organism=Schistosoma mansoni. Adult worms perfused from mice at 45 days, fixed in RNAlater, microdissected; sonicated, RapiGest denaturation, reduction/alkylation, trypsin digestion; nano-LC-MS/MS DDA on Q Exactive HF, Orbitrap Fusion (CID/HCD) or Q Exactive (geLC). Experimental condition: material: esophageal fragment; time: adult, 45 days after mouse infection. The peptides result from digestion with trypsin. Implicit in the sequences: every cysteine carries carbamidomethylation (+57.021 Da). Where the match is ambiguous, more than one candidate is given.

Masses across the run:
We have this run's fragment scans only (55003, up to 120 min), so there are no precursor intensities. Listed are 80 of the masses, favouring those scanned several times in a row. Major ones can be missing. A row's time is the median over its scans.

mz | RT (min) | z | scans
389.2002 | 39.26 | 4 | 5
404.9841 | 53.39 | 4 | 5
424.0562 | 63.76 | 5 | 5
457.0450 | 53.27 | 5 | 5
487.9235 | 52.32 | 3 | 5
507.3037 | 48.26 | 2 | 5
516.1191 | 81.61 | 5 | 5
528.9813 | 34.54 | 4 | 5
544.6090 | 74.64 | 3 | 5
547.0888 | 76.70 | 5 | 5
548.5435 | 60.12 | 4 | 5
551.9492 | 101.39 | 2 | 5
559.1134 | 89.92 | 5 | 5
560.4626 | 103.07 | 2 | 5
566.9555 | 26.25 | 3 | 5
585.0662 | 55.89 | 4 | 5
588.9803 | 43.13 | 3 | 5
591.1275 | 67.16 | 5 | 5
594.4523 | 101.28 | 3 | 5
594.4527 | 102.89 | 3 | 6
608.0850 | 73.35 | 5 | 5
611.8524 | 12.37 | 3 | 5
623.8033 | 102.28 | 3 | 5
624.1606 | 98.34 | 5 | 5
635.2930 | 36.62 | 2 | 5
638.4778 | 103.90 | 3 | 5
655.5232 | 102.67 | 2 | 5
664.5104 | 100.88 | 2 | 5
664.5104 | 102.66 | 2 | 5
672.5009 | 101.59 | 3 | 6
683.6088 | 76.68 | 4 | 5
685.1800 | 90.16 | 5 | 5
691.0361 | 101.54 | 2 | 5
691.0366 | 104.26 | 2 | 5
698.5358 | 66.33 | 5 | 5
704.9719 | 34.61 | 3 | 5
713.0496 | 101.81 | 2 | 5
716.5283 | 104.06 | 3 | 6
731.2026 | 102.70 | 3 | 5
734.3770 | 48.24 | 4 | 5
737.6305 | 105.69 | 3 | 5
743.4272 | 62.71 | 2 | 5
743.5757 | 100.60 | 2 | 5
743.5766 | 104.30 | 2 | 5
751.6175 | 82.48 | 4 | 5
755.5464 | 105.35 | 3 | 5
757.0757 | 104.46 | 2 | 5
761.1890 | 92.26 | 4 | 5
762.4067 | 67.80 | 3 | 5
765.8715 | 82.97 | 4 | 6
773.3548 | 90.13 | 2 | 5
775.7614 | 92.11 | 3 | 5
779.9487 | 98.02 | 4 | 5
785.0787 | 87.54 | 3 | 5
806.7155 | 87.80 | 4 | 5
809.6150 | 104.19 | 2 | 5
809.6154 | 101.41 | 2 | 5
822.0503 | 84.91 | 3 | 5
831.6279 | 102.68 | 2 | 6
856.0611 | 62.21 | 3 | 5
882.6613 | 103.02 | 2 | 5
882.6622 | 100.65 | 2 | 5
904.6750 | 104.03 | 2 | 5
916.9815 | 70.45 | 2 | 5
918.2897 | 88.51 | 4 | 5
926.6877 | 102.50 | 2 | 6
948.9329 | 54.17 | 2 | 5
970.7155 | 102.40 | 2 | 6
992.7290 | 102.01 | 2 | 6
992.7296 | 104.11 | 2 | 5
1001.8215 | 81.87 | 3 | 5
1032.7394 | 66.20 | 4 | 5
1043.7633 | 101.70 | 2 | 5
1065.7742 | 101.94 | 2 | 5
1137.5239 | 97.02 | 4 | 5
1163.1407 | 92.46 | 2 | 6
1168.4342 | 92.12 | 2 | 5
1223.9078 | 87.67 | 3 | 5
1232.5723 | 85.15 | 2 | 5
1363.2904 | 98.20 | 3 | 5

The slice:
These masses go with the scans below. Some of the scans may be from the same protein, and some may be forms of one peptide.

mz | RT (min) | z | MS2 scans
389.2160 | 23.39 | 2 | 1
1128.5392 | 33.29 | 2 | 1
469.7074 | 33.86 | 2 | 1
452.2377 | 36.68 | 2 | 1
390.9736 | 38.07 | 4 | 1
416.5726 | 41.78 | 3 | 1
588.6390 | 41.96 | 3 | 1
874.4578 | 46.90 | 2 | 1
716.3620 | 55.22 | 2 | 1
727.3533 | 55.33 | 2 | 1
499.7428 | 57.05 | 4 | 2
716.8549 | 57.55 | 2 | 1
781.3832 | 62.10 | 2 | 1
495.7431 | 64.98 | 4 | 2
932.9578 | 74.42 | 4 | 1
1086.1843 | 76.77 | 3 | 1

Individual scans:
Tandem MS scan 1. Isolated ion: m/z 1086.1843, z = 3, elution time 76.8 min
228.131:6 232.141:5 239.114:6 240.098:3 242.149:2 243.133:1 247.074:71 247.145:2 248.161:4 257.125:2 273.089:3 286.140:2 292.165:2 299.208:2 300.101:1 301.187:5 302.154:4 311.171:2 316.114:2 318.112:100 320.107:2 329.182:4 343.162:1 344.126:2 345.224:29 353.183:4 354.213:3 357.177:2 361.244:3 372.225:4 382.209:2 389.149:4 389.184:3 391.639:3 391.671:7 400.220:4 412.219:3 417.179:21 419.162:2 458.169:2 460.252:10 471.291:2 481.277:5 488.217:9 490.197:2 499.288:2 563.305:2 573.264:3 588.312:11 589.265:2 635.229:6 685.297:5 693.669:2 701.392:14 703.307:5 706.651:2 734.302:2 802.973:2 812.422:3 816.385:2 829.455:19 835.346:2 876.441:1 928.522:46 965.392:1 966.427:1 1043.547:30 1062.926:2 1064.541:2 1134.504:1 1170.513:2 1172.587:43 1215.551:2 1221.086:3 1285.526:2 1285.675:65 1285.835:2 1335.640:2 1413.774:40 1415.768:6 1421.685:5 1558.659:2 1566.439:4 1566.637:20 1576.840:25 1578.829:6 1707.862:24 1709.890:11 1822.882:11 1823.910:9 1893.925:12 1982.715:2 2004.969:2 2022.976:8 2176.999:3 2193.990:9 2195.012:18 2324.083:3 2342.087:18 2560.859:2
Match: DMAVATGGIVFGDEADMYKLEDVQLQDLGR
Assignment confidence: almost certain, 99%
Protein: Heat shock protein HSP60, putative (A0A3Q0KC41)
Fragment matches: 232.141 y(2)+ | 345.224 y(3)+ | 460.252 y(4)+ | 588.312 y(5)+ | 701.392 y(6)+ | 829.455 y(7)+ | 928.522 y(8)+ | 1043.547 y(9)+ | 1172.587 y(10)+ | 1285.675 y(11)+ | 1413.774 y(12)+ | 1576.840 y(13)+ | 1707.862 y(14)+ | 1822.882 y(15)+ | 1893.925 y(16)+ | 2022.976 y(17)+ | 2195.012 y(19)+ | 2342.087 y(20)+ | 1221.086 y(21)++ | 247.074 b(2)+ | 318.112 b(3)+ | 417.179 b(4)+ | 488.217 b(5)+ | 589.265 b(6)+ | 703.307 b(8)+ | 816.385 b(9)+ | 812.422 y(7)-NH3+ | 2004.969 y(17)-H2O+ | 2176.999 y(19)-H2O+ | 2324.083 y(20)-H2O+ | 300.101 b(3)-H2O+ | 685.297 b(8)-H2O+ | 389.184 a(4)+ | 242.149 internal QL | 243.133 internal LE | 247.145 internal VF | 286.140 internal DLG | 292.165 internal YK | 302.154 internal MAV | 316.114 internal DEA | 329.182 internal VATG | 343.162 internal DVQ | 357.177 internal LQD

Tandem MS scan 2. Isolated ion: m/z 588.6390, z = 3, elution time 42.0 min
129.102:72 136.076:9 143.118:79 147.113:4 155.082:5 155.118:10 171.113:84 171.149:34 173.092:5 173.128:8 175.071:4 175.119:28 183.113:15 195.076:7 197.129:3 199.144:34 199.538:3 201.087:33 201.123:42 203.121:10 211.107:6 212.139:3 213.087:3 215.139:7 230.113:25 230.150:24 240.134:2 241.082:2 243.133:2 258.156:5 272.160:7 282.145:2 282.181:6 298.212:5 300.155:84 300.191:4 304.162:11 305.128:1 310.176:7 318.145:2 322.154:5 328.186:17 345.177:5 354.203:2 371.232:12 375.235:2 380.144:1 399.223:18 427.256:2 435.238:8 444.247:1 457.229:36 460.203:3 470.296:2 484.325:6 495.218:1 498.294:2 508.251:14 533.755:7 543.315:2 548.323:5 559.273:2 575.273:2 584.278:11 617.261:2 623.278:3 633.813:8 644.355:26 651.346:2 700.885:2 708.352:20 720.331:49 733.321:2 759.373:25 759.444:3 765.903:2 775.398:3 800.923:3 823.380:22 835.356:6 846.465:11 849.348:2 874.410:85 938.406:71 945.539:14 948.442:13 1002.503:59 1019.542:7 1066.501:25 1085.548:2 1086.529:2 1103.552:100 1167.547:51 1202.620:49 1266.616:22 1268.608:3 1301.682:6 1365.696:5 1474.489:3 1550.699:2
Match: VAEVVVTKDDCLLM(+15.99)R
Assignment confidence: almost certain, 99%
Protein: Heat shock protein HSP60, putative (A0A3Q0KC41)
Fragment matches: 175.119 y(1)+ | 322.154 y(2)+ | 435.238 y(3)+ | 548.323 y(4)+ | 708.352 y(5)+ | 823.380 y(6)+ | 938.406 y(7)+ | 1066.501 y(8)+ | 533.755 y(8)++ | 1167.547 y(9)+ | 584.278 y(9)++ | 1266.616 y(10)+ | 633.813 y(10)++ | 1365.696 y(11)+ | 171.113 b(2)+ | 300.155 b(3)+ | 399.223 b(4)+ | 498.294 b(5)+ | 258.156 y(2)-CH4SO+ | 305.128 y(2)-NH3+ | 484.325 y(4)-CH4SO+ | 644.355 y(5)-CH4SO+ | 874.410 y(7)-CH4SO+ | 1002.503 y(8)-CH4SO+ | 1103.552 y(9)-CH4SO+ | 575.273 y(9)-H2O++ | 1202.620 y(10)-CH4SO+ | 1301.682 y(11)-CH4SO+ | 282.145 b(3)-H2O+ | 143.118 a(2)+ | 272.160 a(3)+ | 470.296 a(5)+ | 282.181 internal VVT-H2O | 298.212 internal VVV | 300.191 internal VVT | 310.176 internal EVV-H2O | 328.186 internal EVV | 345.177 internal TKD | 427.256 internal EVVV | 444.247 internal VTKD | 460.203 internal TKDD
Another precursor seems to contribute: TQLDPDAFDR (2+), giving 230.113 b(2)+ | 508.251 y(4)+ | 623.278 y(5)+ | 720.331 y(6)+ | 835.356 y(7)+ | 948.442 y(8)+

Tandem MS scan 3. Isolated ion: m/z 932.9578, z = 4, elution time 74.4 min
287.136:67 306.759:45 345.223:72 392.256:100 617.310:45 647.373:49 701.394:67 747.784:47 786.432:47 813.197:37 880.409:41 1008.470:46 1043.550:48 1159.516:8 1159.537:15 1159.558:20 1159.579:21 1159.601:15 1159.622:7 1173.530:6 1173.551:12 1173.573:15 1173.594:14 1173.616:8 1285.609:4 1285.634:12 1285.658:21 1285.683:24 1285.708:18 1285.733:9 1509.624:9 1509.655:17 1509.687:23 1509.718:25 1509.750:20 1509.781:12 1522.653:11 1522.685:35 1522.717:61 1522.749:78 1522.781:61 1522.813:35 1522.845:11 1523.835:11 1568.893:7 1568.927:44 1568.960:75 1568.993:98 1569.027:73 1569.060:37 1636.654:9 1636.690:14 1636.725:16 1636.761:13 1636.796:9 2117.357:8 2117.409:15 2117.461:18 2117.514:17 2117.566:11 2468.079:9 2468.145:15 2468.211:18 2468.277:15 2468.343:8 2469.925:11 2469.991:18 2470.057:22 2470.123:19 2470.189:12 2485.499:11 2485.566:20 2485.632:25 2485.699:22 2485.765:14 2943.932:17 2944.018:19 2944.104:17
Against scan 1, this peptide measures about 472.27 Da heavier. Recurring here: scan 1's y(3)+, y(6)+, y(9)+ and y(11)+.
Match: NTLKDMAVATGGIVFGDEADM(+15.99)YKLEDVQLQDLGR
Assignment confidence: about even, 55%
Protein: Heat shock protein HSP60, putative (A0A3Q0KC41), if the peptide is right
Fragment matches: 345.223 y(3)+ | 701.394 y(6)+ | 1043.550 y(9)+ | 1285.683 y(11)+ | 1285.634 y(22)++ | 1636.761 y(30)++ | 1159.579 b(12)+

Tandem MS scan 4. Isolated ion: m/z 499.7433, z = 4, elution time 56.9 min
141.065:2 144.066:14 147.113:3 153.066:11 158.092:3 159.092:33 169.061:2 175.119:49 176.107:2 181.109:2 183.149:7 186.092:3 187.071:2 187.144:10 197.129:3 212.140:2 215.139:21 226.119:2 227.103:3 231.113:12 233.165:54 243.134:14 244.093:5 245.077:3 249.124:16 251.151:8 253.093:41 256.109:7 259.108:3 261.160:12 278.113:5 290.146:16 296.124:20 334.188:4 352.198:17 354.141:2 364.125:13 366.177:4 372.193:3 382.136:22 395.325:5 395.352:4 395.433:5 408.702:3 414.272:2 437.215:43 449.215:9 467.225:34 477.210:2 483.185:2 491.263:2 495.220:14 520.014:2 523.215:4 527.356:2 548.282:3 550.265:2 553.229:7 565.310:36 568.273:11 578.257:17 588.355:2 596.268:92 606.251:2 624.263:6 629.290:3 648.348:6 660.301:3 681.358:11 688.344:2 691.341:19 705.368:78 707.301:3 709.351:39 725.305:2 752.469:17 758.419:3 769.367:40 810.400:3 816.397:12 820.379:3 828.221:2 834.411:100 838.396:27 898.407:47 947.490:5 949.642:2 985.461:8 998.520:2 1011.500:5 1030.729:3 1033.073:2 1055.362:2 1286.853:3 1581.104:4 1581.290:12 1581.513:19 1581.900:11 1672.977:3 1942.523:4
Match: TLHDELEFIEGM(+15.99)KFDR
Assignment confidence: almost certain, 99%
Protein: Heat shock protein HSP60, putative (A0A3Q0KC41)
Fragment matches: 175.119 y(1)+ | 290.146 y(2)+ | 437.215 y(3)+ | 565.310 y(4)+ | 769.367 y(6)+ | 898.407 y(7)+ | 1011.500 y(8)+ | 215.139 b(2)+ | 352.198 b(3)+ | 467.225 b(4)+ | 596.268 b(5)+ | 709.351 b(6)+ | 838.396 b(7)+ | 985.461 b(8)+ | 158.092 y(1)-NH3+ | 548.282 y(4)-NH3+ | 648.348 y(5)-CH4SO+ | 705.368 y(6)-CH4SO+ | 834.411 y(7)-CH4SO+ | 947.490 y(8)-CH4SO+ | 197.129 b(2)-H2O+ | 334.188 b(3)-H2O+ | 449.215 b(4)-H2O+ | 578.257 b(5)-H2O+ | 691.341 b(6)-H2O+ | 820.379 b(7)-H2O+ | 187.144 a(2)+ | 568.273 a(5)+ | 681.358 a(6)+ | 810.400 a(7)+ | 169.061 internal EG-H2O | 187.071 internal EG | 233.165 internal FI-CO | 243.134 internal EL | 245.077 internal DE | 251.151 internal LH | 253.093 internal HD | 261.160 internal FI | 364.125 internal HDE-H2O | 366.177 internal LHD | 382.136 internal HDE | 495.220 internal LHDE

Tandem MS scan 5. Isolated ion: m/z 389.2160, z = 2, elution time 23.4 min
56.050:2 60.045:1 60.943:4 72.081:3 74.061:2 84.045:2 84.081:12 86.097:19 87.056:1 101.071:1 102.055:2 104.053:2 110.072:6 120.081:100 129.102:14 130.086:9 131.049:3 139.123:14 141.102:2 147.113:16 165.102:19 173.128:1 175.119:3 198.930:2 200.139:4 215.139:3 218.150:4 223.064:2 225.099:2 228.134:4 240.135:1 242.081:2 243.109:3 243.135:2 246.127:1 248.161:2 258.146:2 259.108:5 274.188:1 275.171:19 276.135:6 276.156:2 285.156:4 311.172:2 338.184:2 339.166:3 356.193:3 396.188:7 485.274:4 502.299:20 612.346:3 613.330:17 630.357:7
Match: FQNIGAK
Assignment confidence: almost certain, 99%
Protein: Heat shock protein HSP60, putative (A0A3Q0KC41)
Fragment matches: 147.113 y(1)+ | 218.150 y(2)+ | 275.171 y(3)+ | 502.299 y(5)+ | 630.357 y(6)+ | 276.135 b(2)+ | 129.102 y(1)-H2O+ | 130.086 y(1)-NH3+ | 200.139 y(2)-H2O+ | 258.146 y(3)-NH3+ | 485.274 y(5)-NH3+ | 613.330 y(6)-NH3+ | 259.108 b(2)-NH3+ | 228.134 internal NI | 243.109 internal QN | 285.156 internal NIG | 356.193 internal QNI | 84.045 imm(Q-NH3) | 84.081 imm(K-NH3) | 86.097 imm(L/I) | 87.056 imm(N) | 101.071 imm(Q) | 120.081 imm(F)

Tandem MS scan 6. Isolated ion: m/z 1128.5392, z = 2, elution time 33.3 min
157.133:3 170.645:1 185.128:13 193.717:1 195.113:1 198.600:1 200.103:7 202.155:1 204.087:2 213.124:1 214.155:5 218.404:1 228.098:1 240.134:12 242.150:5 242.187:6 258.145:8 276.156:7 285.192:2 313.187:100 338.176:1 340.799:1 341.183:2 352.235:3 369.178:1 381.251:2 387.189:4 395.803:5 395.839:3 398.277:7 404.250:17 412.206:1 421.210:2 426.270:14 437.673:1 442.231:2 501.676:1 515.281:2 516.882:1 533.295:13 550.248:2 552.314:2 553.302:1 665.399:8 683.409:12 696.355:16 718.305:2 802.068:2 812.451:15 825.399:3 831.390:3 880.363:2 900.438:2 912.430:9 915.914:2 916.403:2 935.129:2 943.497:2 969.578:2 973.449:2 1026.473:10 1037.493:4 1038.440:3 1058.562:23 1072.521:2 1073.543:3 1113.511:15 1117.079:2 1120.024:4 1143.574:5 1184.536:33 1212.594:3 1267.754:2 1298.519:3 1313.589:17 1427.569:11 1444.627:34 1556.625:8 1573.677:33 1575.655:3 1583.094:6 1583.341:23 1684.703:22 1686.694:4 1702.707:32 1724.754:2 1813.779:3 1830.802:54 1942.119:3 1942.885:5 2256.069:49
Match: IAQIKEEMEASNSEYEKEK
Assignment confidence: almost certain, 99%
Protein: Heat shock protein HSP60, putative (A0A3Q0KC41)
Fragment matches: 276.156 y(2)+ | 404.250 y(3)+ | 533.295 y(4)+ | 696.355 y(5)+ | 825.399 y(6)+ | 912.430 y(7)+ | 1026.473 y(8)+ | 1113.511 y(9)+ | 1184.536 y(10)+ | 1313.589 y(11)+ | 1444.627 y(12)+ | 1573.677 y(13)+ | 1702.707 y(14)+ | 1830.802 y(15)+ | 915.914 y(15)++ | 185.128 b(2)+ | 313.187 b(3)+ | 426.270 b(4)+ | 683.409 b(6)+ | 812.451 b(7)+ | 943.497 b(8)+ | 1143.574 b(10)+ | 258.145 y(2)-H2O+ | 515.281 y(4)-H2O+ | 1556.625 y(13)-NH3+ | 1684.703 y(14)-H2O+ | 1813.779 y(15)-NH3+ | 665.399 b(6)-H2O+ | 1212.594 b(11)-H2O+ | 157.133 a(2)+ | 285.192 a(3)+ | 398.277 a(4)+ | 1120.024 precursor-NH3++ | 2256.069 precursor+ | 200.103 internal AQ | 214.155 internal QI-CO | 242.150 internal QI | 242.187 internal IK | 369.178 internal KEE-H2O | 387.189 internal KEE | 421.210 internal YEK | 550.248 internal EYEK

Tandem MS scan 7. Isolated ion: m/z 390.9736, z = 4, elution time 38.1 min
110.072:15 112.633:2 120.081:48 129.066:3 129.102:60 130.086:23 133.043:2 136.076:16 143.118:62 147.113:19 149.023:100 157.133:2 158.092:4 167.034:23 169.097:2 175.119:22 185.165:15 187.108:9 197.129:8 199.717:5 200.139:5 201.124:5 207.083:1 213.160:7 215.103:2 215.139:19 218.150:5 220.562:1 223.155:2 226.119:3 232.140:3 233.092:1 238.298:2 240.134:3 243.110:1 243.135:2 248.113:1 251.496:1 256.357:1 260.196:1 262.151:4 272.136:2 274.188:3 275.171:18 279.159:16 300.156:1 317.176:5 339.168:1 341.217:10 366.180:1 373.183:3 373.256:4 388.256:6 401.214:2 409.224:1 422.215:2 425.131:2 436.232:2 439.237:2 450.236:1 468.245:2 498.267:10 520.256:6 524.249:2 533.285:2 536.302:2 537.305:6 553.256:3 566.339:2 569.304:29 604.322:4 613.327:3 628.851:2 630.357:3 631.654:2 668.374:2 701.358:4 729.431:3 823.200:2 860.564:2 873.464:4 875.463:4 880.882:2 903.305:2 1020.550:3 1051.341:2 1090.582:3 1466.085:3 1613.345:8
Compared with scan 5, this peptide measures about 783.45 Da heavier. Recurring here: that scan's y(1)+, y(2)+, y(3)+ and y(6)+.
Match: GIELKDKFQNIGAK
Assignment confidence: highly likely, 95%
Protein: Heat shock protein HSP60, putative (A0A3Q0KC41)
Fragment matches: 147.113 y(1)+ | 218.150 y(2)+ | 275.171 y(3)+ | 388.256 y(4)+ | 630.357 y(6)+ | 1020.550 y(9)+ | 300.156 b(3)+ | 129.102 y(1)-H2O+ | 130.086 y(1)-NH3+ | 200.139 y(2)-H2O+ | 201.124 y(2)-NH3+ | 613.327 y(6)-NH3+ | 143.118 a(2)+ | 120.081 imm(F)

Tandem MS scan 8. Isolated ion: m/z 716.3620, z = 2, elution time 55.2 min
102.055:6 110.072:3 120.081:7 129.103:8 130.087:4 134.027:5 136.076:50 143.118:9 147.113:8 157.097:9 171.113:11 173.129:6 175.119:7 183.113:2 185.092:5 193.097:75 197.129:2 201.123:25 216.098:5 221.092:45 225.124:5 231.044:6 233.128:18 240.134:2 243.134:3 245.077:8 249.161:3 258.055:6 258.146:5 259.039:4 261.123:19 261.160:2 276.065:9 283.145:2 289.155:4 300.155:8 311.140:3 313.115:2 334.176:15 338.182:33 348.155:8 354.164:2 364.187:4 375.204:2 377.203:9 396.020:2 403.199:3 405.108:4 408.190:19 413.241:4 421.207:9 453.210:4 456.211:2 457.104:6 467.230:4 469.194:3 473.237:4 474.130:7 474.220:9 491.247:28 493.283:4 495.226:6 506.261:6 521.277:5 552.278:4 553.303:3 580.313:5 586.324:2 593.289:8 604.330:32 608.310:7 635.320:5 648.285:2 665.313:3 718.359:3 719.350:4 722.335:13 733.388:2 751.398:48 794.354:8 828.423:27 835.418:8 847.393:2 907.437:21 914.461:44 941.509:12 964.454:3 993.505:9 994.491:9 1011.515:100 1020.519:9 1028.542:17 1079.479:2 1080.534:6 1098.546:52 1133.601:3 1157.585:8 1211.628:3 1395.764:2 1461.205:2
Match: GYISPYFLNTEK
Assignment confidence: almost certain, 99%
Protein: Heat shock protein HSP60, putative (A0A3Q0KC41)
Fragment matches: 147.113 y(1)+ | 377.203 y(3)+ | 491.247 y(4)+ | 604.330 y(5)+ | 751.398 y(6)+ | 914.461 y(7)+ | 1011.515 y(8)+ | 506.261 y(8)++ | 1098.546 y(9)+ | 1211.628 y(10)+ | 221.092 b(2)+ | 334.176 b(3)+ | 421.207 b(4)+ | 129.103 y(1)-H2O+ | 130.087 y(1)-NH3+ | 258.146 y(2)-H2O+ | 473.237 y(4)-H2O+ | 474.220 y(4)-NH3+ | 586.324 y(5)-H2O+ | 733.388 y(6)-H2O+ | 993.505 y(8)-H2O+ | 994.491 y(8)-NH3+ | 1080.534 y(9)-H2O+ | 403.199 b(4)-H2O+ | 193.097 a(2)+ | 157.097 internal SP-CO | 173.129 internal IS-CO | 183.113 internal IS-H2O | 185.092 internal SP | 201.123 internal IS | 216.098 internal NT | 233.128 internal PY-CO | 261.123 internal PY | 261.160 internal FL | 283.145 internal YF-CO | 311.140 internal YF | 348.155 internal SPY | 364.187 internal YIS | 375.204 internal FLN | 408.190 internal PYF | 495.226 internal SPYF | 521.277 internal PYFL | 635.320 internal PYFLN | 102.055 imm(E) | 120.081 imm(F) | 136.076 imm(Y)

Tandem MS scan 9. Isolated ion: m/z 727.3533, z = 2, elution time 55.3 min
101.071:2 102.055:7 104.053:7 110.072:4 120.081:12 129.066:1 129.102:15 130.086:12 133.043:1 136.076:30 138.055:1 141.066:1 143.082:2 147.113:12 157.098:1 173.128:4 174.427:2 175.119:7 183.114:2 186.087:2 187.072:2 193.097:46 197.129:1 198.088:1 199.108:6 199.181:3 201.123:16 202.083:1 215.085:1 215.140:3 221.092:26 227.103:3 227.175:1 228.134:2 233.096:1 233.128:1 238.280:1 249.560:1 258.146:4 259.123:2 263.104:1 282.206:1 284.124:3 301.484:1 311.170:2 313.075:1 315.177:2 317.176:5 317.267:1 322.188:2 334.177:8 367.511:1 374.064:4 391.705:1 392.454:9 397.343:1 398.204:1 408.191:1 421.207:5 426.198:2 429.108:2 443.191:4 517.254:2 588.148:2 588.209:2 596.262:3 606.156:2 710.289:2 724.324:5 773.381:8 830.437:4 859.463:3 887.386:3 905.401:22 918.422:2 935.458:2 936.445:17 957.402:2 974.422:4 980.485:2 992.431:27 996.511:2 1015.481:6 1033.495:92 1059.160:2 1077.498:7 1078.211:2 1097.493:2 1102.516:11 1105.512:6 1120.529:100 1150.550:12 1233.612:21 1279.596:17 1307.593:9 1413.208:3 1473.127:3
Compared with scan 8, this peptide measures about 21.98 Da heavier. The peaks in common include that scan's b(2)+, b(3)+, b(4)+ and y(1)+. Shifted by that mass, divided by the ion's charge: scan 8's y(6)+ to 773.381, y(7)+ to 936.445, y(8)+ to 1033.495, y(8)++ to 517.254, y(9)+ to 1120.529.
Match: GYISPYFLNTEK, carrying a sodium ion in place of a proton (+21.982 Da) at an undetermined site
Assignment confidence: highly likely, 90%
Protein: Heat shock protein HSP60, putative (A0A3Q0KC41)
Fragment matches: 147.113 y(1)+ | 773.381 y(6)+ | 936.445 y(7)+ | 1033.495 y(8)+ | 517.254 y(8)++ | 1120.529 y(9)+ | 1233.612 y(10)+ | 221.092 b(2)+ | 334.177 b(3)+ | 421.207 b(4)+ | 1307.593 b(11)+ | 129.102 y(1)-H2O+ | 130.086 y(1)-NH3+ | 1015.481 y(8)-H2O+ | 1102.516 y(9)-H2O+ | 193.097 a(2)+ | 1279.596 a(11)+ | 173.128 internal IS-CO | 183.114 internal IS-H2O | 201.123 internal IS | 228.134 internal LN | 408.191 internal PYF | 120.081 imm(F) | 136.076 imm(Y)

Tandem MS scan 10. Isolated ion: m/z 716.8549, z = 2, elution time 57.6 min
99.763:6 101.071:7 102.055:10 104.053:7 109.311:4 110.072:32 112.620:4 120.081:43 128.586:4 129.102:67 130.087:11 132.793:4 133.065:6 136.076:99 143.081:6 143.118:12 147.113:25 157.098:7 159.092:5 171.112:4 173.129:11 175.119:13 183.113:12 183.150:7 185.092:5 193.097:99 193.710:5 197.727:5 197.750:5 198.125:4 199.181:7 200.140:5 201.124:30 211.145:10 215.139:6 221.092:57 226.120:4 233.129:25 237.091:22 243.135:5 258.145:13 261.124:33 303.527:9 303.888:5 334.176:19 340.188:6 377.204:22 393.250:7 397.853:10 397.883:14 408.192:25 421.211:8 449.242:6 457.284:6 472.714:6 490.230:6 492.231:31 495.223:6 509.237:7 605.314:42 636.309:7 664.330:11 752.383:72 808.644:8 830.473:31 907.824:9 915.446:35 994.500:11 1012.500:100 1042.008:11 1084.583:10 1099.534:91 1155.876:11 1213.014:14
Against scan 8, the neutral mass is about 0.99 Da heavier. The peaks in common include scan 8's b(2)+, b(3)+, b(4)+, y(1)+ and y(3)+. Shifted by that mass: that scan's y(4)+ to 492.231, y(5)+ to 605.314, y(6)+ to 752.383, y(7)+ to 915.446, y(8)+ to 1012.500.
Match: GYISPYFLN(+0.98)TEK
Assignment confidence: almost certain, 99%
Protein: Heat shock protein HSP60, putative (A0A3Q0KC41)
Fragment matches: 147.113 y(1)+ | 377.204 y(3)+ | 492.231 y(4)+ | 605.314 y(5)+ | 752.383 y(6)+ | 915.446 y(7)+ | 1012.500 y(8)+ | 1099.534 y(9)+ | 221.092 b(2)+ | 334.176 b(3)+ | 421.211 b(4)+ | 129.102 y(1)-H2O+ | 130.087 y(1)-NH3+ | 258.145 y(2)-H2O+ | 193.097 a(2)+ | 157.098 internal SP-CO | 173.129 internal IS-CO | 183.113 internal IS-H2O | 185.092 internal SP | 201.124 internal IS | 233.129 internal PY-CO | 261.124 internal PY | 408.192 internal PYF | 495.223 internal SPYF | 102.055 imm(E) | 120.081 imm(F) | 136.076 imm(Y)

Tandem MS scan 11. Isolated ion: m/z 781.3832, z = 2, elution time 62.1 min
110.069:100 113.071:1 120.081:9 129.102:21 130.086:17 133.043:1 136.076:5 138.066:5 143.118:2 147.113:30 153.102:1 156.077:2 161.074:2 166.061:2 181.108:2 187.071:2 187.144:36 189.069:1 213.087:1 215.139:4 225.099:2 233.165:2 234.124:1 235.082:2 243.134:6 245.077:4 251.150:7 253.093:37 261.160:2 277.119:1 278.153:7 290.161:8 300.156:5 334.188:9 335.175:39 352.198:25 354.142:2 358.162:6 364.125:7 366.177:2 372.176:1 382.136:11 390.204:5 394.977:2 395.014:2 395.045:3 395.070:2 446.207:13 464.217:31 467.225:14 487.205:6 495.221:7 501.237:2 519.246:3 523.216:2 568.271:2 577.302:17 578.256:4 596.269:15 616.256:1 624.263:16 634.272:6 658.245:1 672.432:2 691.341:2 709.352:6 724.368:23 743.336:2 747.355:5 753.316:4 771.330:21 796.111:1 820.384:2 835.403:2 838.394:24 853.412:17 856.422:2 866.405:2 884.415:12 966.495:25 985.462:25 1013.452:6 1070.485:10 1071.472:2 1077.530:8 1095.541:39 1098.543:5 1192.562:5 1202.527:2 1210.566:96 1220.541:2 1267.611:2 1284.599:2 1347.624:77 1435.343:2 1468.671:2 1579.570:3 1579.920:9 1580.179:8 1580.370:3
Relative to scan 4, this peptide measures about 434.19 Da lighter. Shared peaks include that scan's b(2)+, b(3)+, b(4)+, b(5)+, b(6)+, b(7)+ and b(8)+. Shifted by that mass: scan 4's y(6)+ to 335.175 (y(3)+ here), y(7)+ to 464.217 (y(4)+ here), y(8)+ to 577.302 (y(5)+ here).
Match: TLHDELEFIEGMK
Assignment confidence: almost certain, 99%
Protein: Heat shock protein HSP60, putative (A0A3Q0KC41)
Fragment matches: 147.113 y(1)+ | 278.153 y(2)+ | 335.175 y(3)+ | 464.217 y(4)+ | 577.302 y(5)+ | 724.368 y(6)+ | 853.412 y(7)+ | 966.495 y(8)+ | 1095.541 y(9)+ | 1210.566 y(10)+ | 1347.624 y(11)+ | 215.139 b(2)+ | 352.198 b(3)+ | 467.225 b(4)+ | 596.269 b(5)+ | 709.352 b(6)+ | 838.394 b(7)+ | 985.462 b(8)+ | 1098.543 b(9)+ | 1284.599 b(11)+ | 129.102 y(1)-H2O+ | 130.086 y(1)-NH3+ | 446.207 y(4)-H2O+ | 835.403 y(7)-H2O+ | 1077.530 y(9)-H2O+ | 1192.562 y(10)-H2O+ | 334.188 b(3)-H2O+ | 578.256 b(5)-H2O+ | 691.341 b(6)-H2O+ | 820.384 b(7)-H2O+ | 187.144 a(2)+ | 568.271 a(5)+ | 161.074 internal GM-CO | 187.071 internal EG | 189.069 internal GM | 225.099 internal HD-CO | 233.165 internal FI-CO | 243.134 internal EL | 245.077 internal DE | 251.150 internal LH | 253.093 internal HD | 261.160 internal FI | 277.119 internal EF | 300.156 internal IEG | 358.162 internal DEL | 364.125 internal HDE-H2O | 366.177 internal LHD | 372.176 internal ELE | 382.136 internal HDE | 390.204 internal LEF | 487.205 internal DELE | 495.221 internal LHDE | 519.246 internal ELEF | 110.069 imm(H) | 120.081 imm(F)

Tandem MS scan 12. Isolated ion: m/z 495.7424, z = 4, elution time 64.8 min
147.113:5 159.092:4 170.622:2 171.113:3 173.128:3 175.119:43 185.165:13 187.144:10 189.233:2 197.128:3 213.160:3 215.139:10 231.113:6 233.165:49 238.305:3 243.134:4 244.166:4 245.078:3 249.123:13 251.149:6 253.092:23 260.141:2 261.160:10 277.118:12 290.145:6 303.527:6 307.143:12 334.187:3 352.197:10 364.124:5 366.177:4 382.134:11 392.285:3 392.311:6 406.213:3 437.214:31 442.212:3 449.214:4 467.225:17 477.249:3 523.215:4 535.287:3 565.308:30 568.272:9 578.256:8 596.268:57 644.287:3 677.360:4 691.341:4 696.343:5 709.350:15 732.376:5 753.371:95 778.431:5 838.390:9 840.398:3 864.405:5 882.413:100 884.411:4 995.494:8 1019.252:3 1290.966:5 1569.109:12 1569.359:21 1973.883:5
Against scan 4, this peptide measures about 16.00 Da lighter. Shared peaks include that scan's b(4)+, b(5)+, b(6)+, b(7)+, y(1)+, y(2)+, y(3)+ and y(4)+. Shifted by that mass: that scan's y(6)+ to 753.371, y(7)+ to 882.413, y(8)+ to 995.494.
Match: TLHDELEFIEGMKFDR
Assignment confidence: almost certain, 99%
Protein: Heat shock protein HSP60, putative (A0A3Q0KC41)
Fragment matches: 175.119 y(1)+ | 290.145 y(2)+ | 437.214 y(3)+ | 565.308 y(4)+ | 696.343 y(5)+ | 753.371 y(6)+ | 882.413 y(7)+ | 995.494 y(8)+ | 442.212 y(14)++++ | 215.139 b(2)+ | 352.197 b(3)+ | 467.225 b(4)+ | 596.268 b(5)+ | 709.350 b(6)+ | 838.390 b(7)+ | 864.405 y(7)-H2O+ | 197.128 b(2)-H2O+ | 334.187 b(3)-H2O+ | 449.214 b(4)-H2O+ | 578.256 b(5)-H2O+ | 691.341 b(6)-H2O+ | 187.144 a(2)+ | 568.272 a(5)+ | 233.165 internal FI-CO | 243.134 internal EL | 245.078 internal DE | 249.123 internal EF-CO | 251.149 internal LH | 253.092 internal HD | 260.141 internal MK | 261.160 internal FI | 277.118 internal EF | 364.124 internal HDE-H2O | 366.177 internal LHD | 382.134 internal HDE

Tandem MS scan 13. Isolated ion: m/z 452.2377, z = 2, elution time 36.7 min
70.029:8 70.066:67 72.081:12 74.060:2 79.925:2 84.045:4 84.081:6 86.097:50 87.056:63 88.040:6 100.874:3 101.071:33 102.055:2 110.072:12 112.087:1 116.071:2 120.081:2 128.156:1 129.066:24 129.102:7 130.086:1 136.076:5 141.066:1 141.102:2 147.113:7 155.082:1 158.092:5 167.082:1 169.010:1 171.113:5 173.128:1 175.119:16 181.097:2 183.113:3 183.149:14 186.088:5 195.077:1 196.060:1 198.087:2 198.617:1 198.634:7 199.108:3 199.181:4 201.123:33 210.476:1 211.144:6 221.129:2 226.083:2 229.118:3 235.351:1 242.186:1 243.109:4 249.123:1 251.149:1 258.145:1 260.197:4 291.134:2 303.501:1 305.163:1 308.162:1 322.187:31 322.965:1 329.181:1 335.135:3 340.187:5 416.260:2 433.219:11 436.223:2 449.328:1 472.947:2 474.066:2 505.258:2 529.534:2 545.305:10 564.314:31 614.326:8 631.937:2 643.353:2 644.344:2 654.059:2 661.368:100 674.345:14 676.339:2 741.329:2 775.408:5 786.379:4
Match: GANPIEFR
Assignment confidence: almost certain, 99%
Protein: Heat shock protein HSP60, putative (A0A3Q0KC41)
Fragment matches: 175.119 y(1)+ | 322.187 y(2)+ | 564.314 y(4)+ | 661.368 y(5)+ | 775.408 y(6)+ | 129.066 b(2)+ | 243.109 b(3)+ | 158.092 y(1)-NH3+ | 305.163 y(2)-NH3+ | 433.219 y(3)-H2O+ | 643.353 y(5)-H2O+ | 644.344 y(5)-NH3+ | 226.083 b(3)-NH3+ | 436.223 b(5)-NH3+ | 101.071 a(2)+ | 183.149 internal PI-CO | 186.088 internal AN | 211.144 internal PI | 340.187 internal PIE | 70.066 imm(P) | 84.045 imm(E-H2O) | 86.097 imm(L/I) | 87.056 imm(N) | 102.055 imm(E) | 112.087 imm(R-NH3) | 120.081 imm(F)

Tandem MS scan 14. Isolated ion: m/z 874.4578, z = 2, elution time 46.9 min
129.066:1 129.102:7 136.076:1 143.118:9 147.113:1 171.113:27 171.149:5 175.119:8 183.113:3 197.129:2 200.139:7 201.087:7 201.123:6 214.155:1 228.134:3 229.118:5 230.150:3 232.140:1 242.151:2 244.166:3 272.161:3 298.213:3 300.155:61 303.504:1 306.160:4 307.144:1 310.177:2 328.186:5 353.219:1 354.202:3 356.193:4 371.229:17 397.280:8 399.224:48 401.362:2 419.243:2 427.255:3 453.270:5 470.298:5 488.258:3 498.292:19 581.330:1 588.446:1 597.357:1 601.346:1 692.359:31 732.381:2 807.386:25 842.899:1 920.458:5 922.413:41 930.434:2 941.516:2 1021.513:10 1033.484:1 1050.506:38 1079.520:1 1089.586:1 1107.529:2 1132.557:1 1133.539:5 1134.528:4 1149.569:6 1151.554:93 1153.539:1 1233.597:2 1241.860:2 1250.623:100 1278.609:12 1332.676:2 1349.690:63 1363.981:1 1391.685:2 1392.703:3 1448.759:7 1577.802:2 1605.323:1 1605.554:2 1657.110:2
Against scan 2, this peptide measures about 15.99 Da lighter. Recurring here: that scan's b(2)+, b(3)+, b(4)+, b(5)+ and y(1)+. Shifted by that mass: that scan's y(2)+ to 306.160, y(3)+ to 419.243, y(5)+ to 692.359, y(6)+ to 807.386, y(7)+ to 922.413.
Match: VAEVVVTKDDCLLMR
Assignment confidence: almost certain, 99%
Protein: Heat shock protein HSP60, putative (A0A3Q0KC41)
Fragment matches: 175.119 y(1)+ | 306.160 y(2)+ | 419.243 y(3)+ | 692.359 y(5)+ | 807.386 y(6)+ | 922.413 y(7)+ | 1050.506 y(8)+ | 1151.554 y(9)+ | 1250.623 y(10)+ | 1349.690 y(11)+ | 1448.759 y(12)+ | 1577.802 y(13)+ | 171.113 b(2)+ | 300.155 b(3)+ | 399.224 b(4)+ | 498.292 b(5)+ | 597.357 b(6)+ | 1033.484 y(8)-NH3+ | 1133.539 y(9)-H2O+ | 1134.528 y(9)-NH3+ | 1233.597 y(10)-NH3+ | 1332.676 y(11)-NH3+ | 143.118 a(2)+ | 272.161 a(3)+ | 371.229 a(4)+ | 470.298 a(5)+ | 183.113 internal VT-H2O | 201.087 internal AE | 201.123 internal VT | 229.118 internal EV | 230.150 internal TK | 298.213 internal VVV | 310.177 internal EVV-H2O | 328.186 internal EVV | 427.255 internal EVVV

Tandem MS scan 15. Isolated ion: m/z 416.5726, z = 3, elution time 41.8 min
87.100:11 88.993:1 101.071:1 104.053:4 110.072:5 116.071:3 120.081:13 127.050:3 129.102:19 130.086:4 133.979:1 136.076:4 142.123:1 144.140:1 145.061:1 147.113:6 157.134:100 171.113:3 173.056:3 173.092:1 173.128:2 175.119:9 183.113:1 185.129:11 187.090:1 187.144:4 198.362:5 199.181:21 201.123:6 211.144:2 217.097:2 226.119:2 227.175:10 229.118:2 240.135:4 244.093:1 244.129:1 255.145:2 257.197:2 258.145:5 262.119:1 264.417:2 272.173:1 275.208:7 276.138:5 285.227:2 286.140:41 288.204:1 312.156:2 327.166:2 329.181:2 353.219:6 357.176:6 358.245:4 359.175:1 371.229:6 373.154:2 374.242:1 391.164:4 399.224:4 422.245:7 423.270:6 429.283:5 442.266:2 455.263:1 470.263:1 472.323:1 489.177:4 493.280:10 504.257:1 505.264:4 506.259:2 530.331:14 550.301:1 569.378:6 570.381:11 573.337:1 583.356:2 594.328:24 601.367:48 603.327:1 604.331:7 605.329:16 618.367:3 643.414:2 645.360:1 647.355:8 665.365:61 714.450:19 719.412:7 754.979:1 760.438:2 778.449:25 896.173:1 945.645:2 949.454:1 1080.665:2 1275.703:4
Match: AIGDLIATAM(+15.99)KK
Assignment confidence: almost certain, 99%
Protein: Heat shock protein HSP60, putative (A0A3Q0KC41)
Fragment matches: 147.113 y(1)+ | 275.208 y(2)+ | 422.245 y(3)+ | 493.280 y(4)+ | 594.328 y(5)+ | 665.365 y(6)+ | 778.449 y(7)+ | 185.129 b(2)+ | 357.176 b(4)+ | 470.263 b(5)+ | 129.102 y(1)-H2O+ | 130.086 y(1)-NH3+ | 257.197 y(2)-H2O+ | 358.245 y(3)-CH4SO+ | 429.283 y(4)-CH4SO+ | 530.331 y(5)-CH4SO+ | 601.367 y(6)-CH4SO+ | 647.355 y(6)-H2O+ | 714.450 y(7)-CH4SO+ | 760.438 y(7)-H2O+ | 157.134 a(2)+ | 329.181 a(4)+ | 442.266 a(5)+ | 226.119 internal ATA-H2O | 244.129 internal ATA | 286.140 internal IGD | 391.164 internal ATAM(+15.99) | 399.224 internal IGDL | 104.053 imm(M)

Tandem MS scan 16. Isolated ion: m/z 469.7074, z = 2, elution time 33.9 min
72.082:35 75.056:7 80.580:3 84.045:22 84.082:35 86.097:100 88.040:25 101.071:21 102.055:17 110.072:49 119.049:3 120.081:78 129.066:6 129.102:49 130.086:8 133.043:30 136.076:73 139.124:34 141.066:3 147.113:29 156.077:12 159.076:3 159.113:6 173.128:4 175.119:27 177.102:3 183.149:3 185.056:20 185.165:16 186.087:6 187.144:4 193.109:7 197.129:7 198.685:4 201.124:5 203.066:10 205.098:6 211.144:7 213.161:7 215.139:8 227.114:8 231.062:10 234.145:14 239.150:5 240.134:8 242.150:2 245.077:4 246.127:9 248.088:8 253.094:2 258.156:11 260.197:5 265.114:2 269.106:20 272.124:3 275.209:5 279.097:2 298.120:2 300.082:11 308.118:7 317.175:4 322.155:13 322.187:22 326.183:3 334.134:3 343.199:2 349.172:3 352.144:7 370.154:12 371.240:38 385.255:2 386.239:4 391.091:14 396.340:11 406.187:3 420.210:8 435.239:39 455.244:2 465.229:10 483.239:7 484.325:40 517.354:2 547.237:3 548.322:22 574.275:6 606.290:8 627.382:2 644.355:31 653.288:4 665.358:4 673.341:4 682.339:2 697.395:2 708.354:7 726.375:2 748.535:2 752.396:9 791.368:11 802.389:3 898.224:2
Against scan 2, the neutral mass is about 825.49 Da lighter. Shared peaks include scan 2's y(1)+, y(2)+, y(3)+, y(4)+ and y(5)+.
Match: DDCLLM(+15.99)R
Assignment confidence: almost certain, 99%
Protein: Heat shock protein HSP60, putative (A0A3Q0KC41)
Fragment matches: 175.119 y(1)+ | 322.155 y(2)+ | 435.239 y(3)+ | 548.322 y(4)+ | 708.354 y(5)+ | 231.062 b(2)+ | 391.091 b(3)+ | 258.156 y(2)-CH4SO+ | 371.240 y(3)-CH4SO+ | 484.325 y(4)-CH4SO+ | 644.355 y(5)-CH4SO+ | 88.040 a(1)+ | 203.066 a(2)+ | 86.097 imm(L/I) | 133.043 imm(C(cam))

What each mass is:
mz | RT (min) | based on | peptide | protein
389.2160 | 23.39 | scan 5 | FQNIGAK | Heat shock protein HSP60, putative (A0A3Q0KC41)
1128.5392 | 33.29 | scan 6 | IAQIKEEMEASNSEYEKEK | Heat shock protein HSP60, putative (A0A3Q0KC41)
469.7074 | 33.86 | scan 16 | DDCLLM(+15.99)R | Heat shock protein HSP60, putative (A0A3Q0KC41)
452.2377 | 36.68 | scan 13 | GANPIEFR | Heat shock protein HSP60, putative (A0A3Q0KC41)
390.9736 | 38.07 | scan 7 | GIELKDKFQNIGAK | Heat shock protein HSP60, putative (A0A3Q0KC41)
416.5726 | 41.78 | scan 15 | AIGDLIATAM(+15.99)KK | Heat shock protein HSP60, putative (A0A3Q0KC41)
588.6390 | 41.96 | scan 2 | VAEVVVTKDDCLLM(+15.99)R | Heat shock protein HSP60, putative (A0A3Q0KC41)
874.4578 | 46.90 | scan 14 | VAEVVVTKDDCLLMR | Heat shock protein HSP60, putative (A0A3Q0KC41)
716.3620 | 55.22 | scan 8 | GYISPYFLNTEK | Heat shock protein HSP60, putative (A0A3Q0KC41)
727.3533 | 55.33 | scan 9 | GYISPYFLNTEK + a sodium ion in place of a proton (+21.982 Da) (site open) | Heat shock protein HSP60, putative (A0A3Q0KC41)
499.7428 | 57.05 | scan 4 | TLHDELEFIEGM(+15.99)KFDR | Heat shock protein HSP60, putative (A0A3Q0KC41)
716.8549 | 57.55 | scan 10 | GYISPYFLN(+0.98)TEK | Heat shock protein HSP60, putative (A0A3Q0KC41)
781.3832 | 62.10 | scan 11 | TLHDELEFIEGMK | Heat shock protein HSP60, putative (A0A3Q0KC41)
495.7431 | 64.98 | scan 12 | TLHDELEFIEGMKFDR | Heat shock protein HSP60, putative (A0A3Q0KC41)
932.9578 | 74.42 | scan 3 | NTLKDMAVATGGIVFGDEADM(+15.99)YKLEDVQLQDLGR (uncertain) | Heat shock protein HSP60, putative (A0A3Q0KC41), if the peptide is right
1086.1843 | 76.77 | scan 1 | DMAVATGGIVFGDEADMYKLEDVQLQDLGR | Heat shock protein HSP60, putative (A0A3Q0KC41)

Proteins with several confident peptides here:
- Scans 1, 2, 4, 5, 6, 7, 8, 9, 10, 11, 12, 13, 14, 15 and 16: 11 peptides of Heat shock protein HSP60, putative (A0A3Q0KC41). These scans cover residues 81-94, 132-139, 179-190, 204-231, 313-357 and 369-387 of its 572 residues. Scan 3 may belong here too.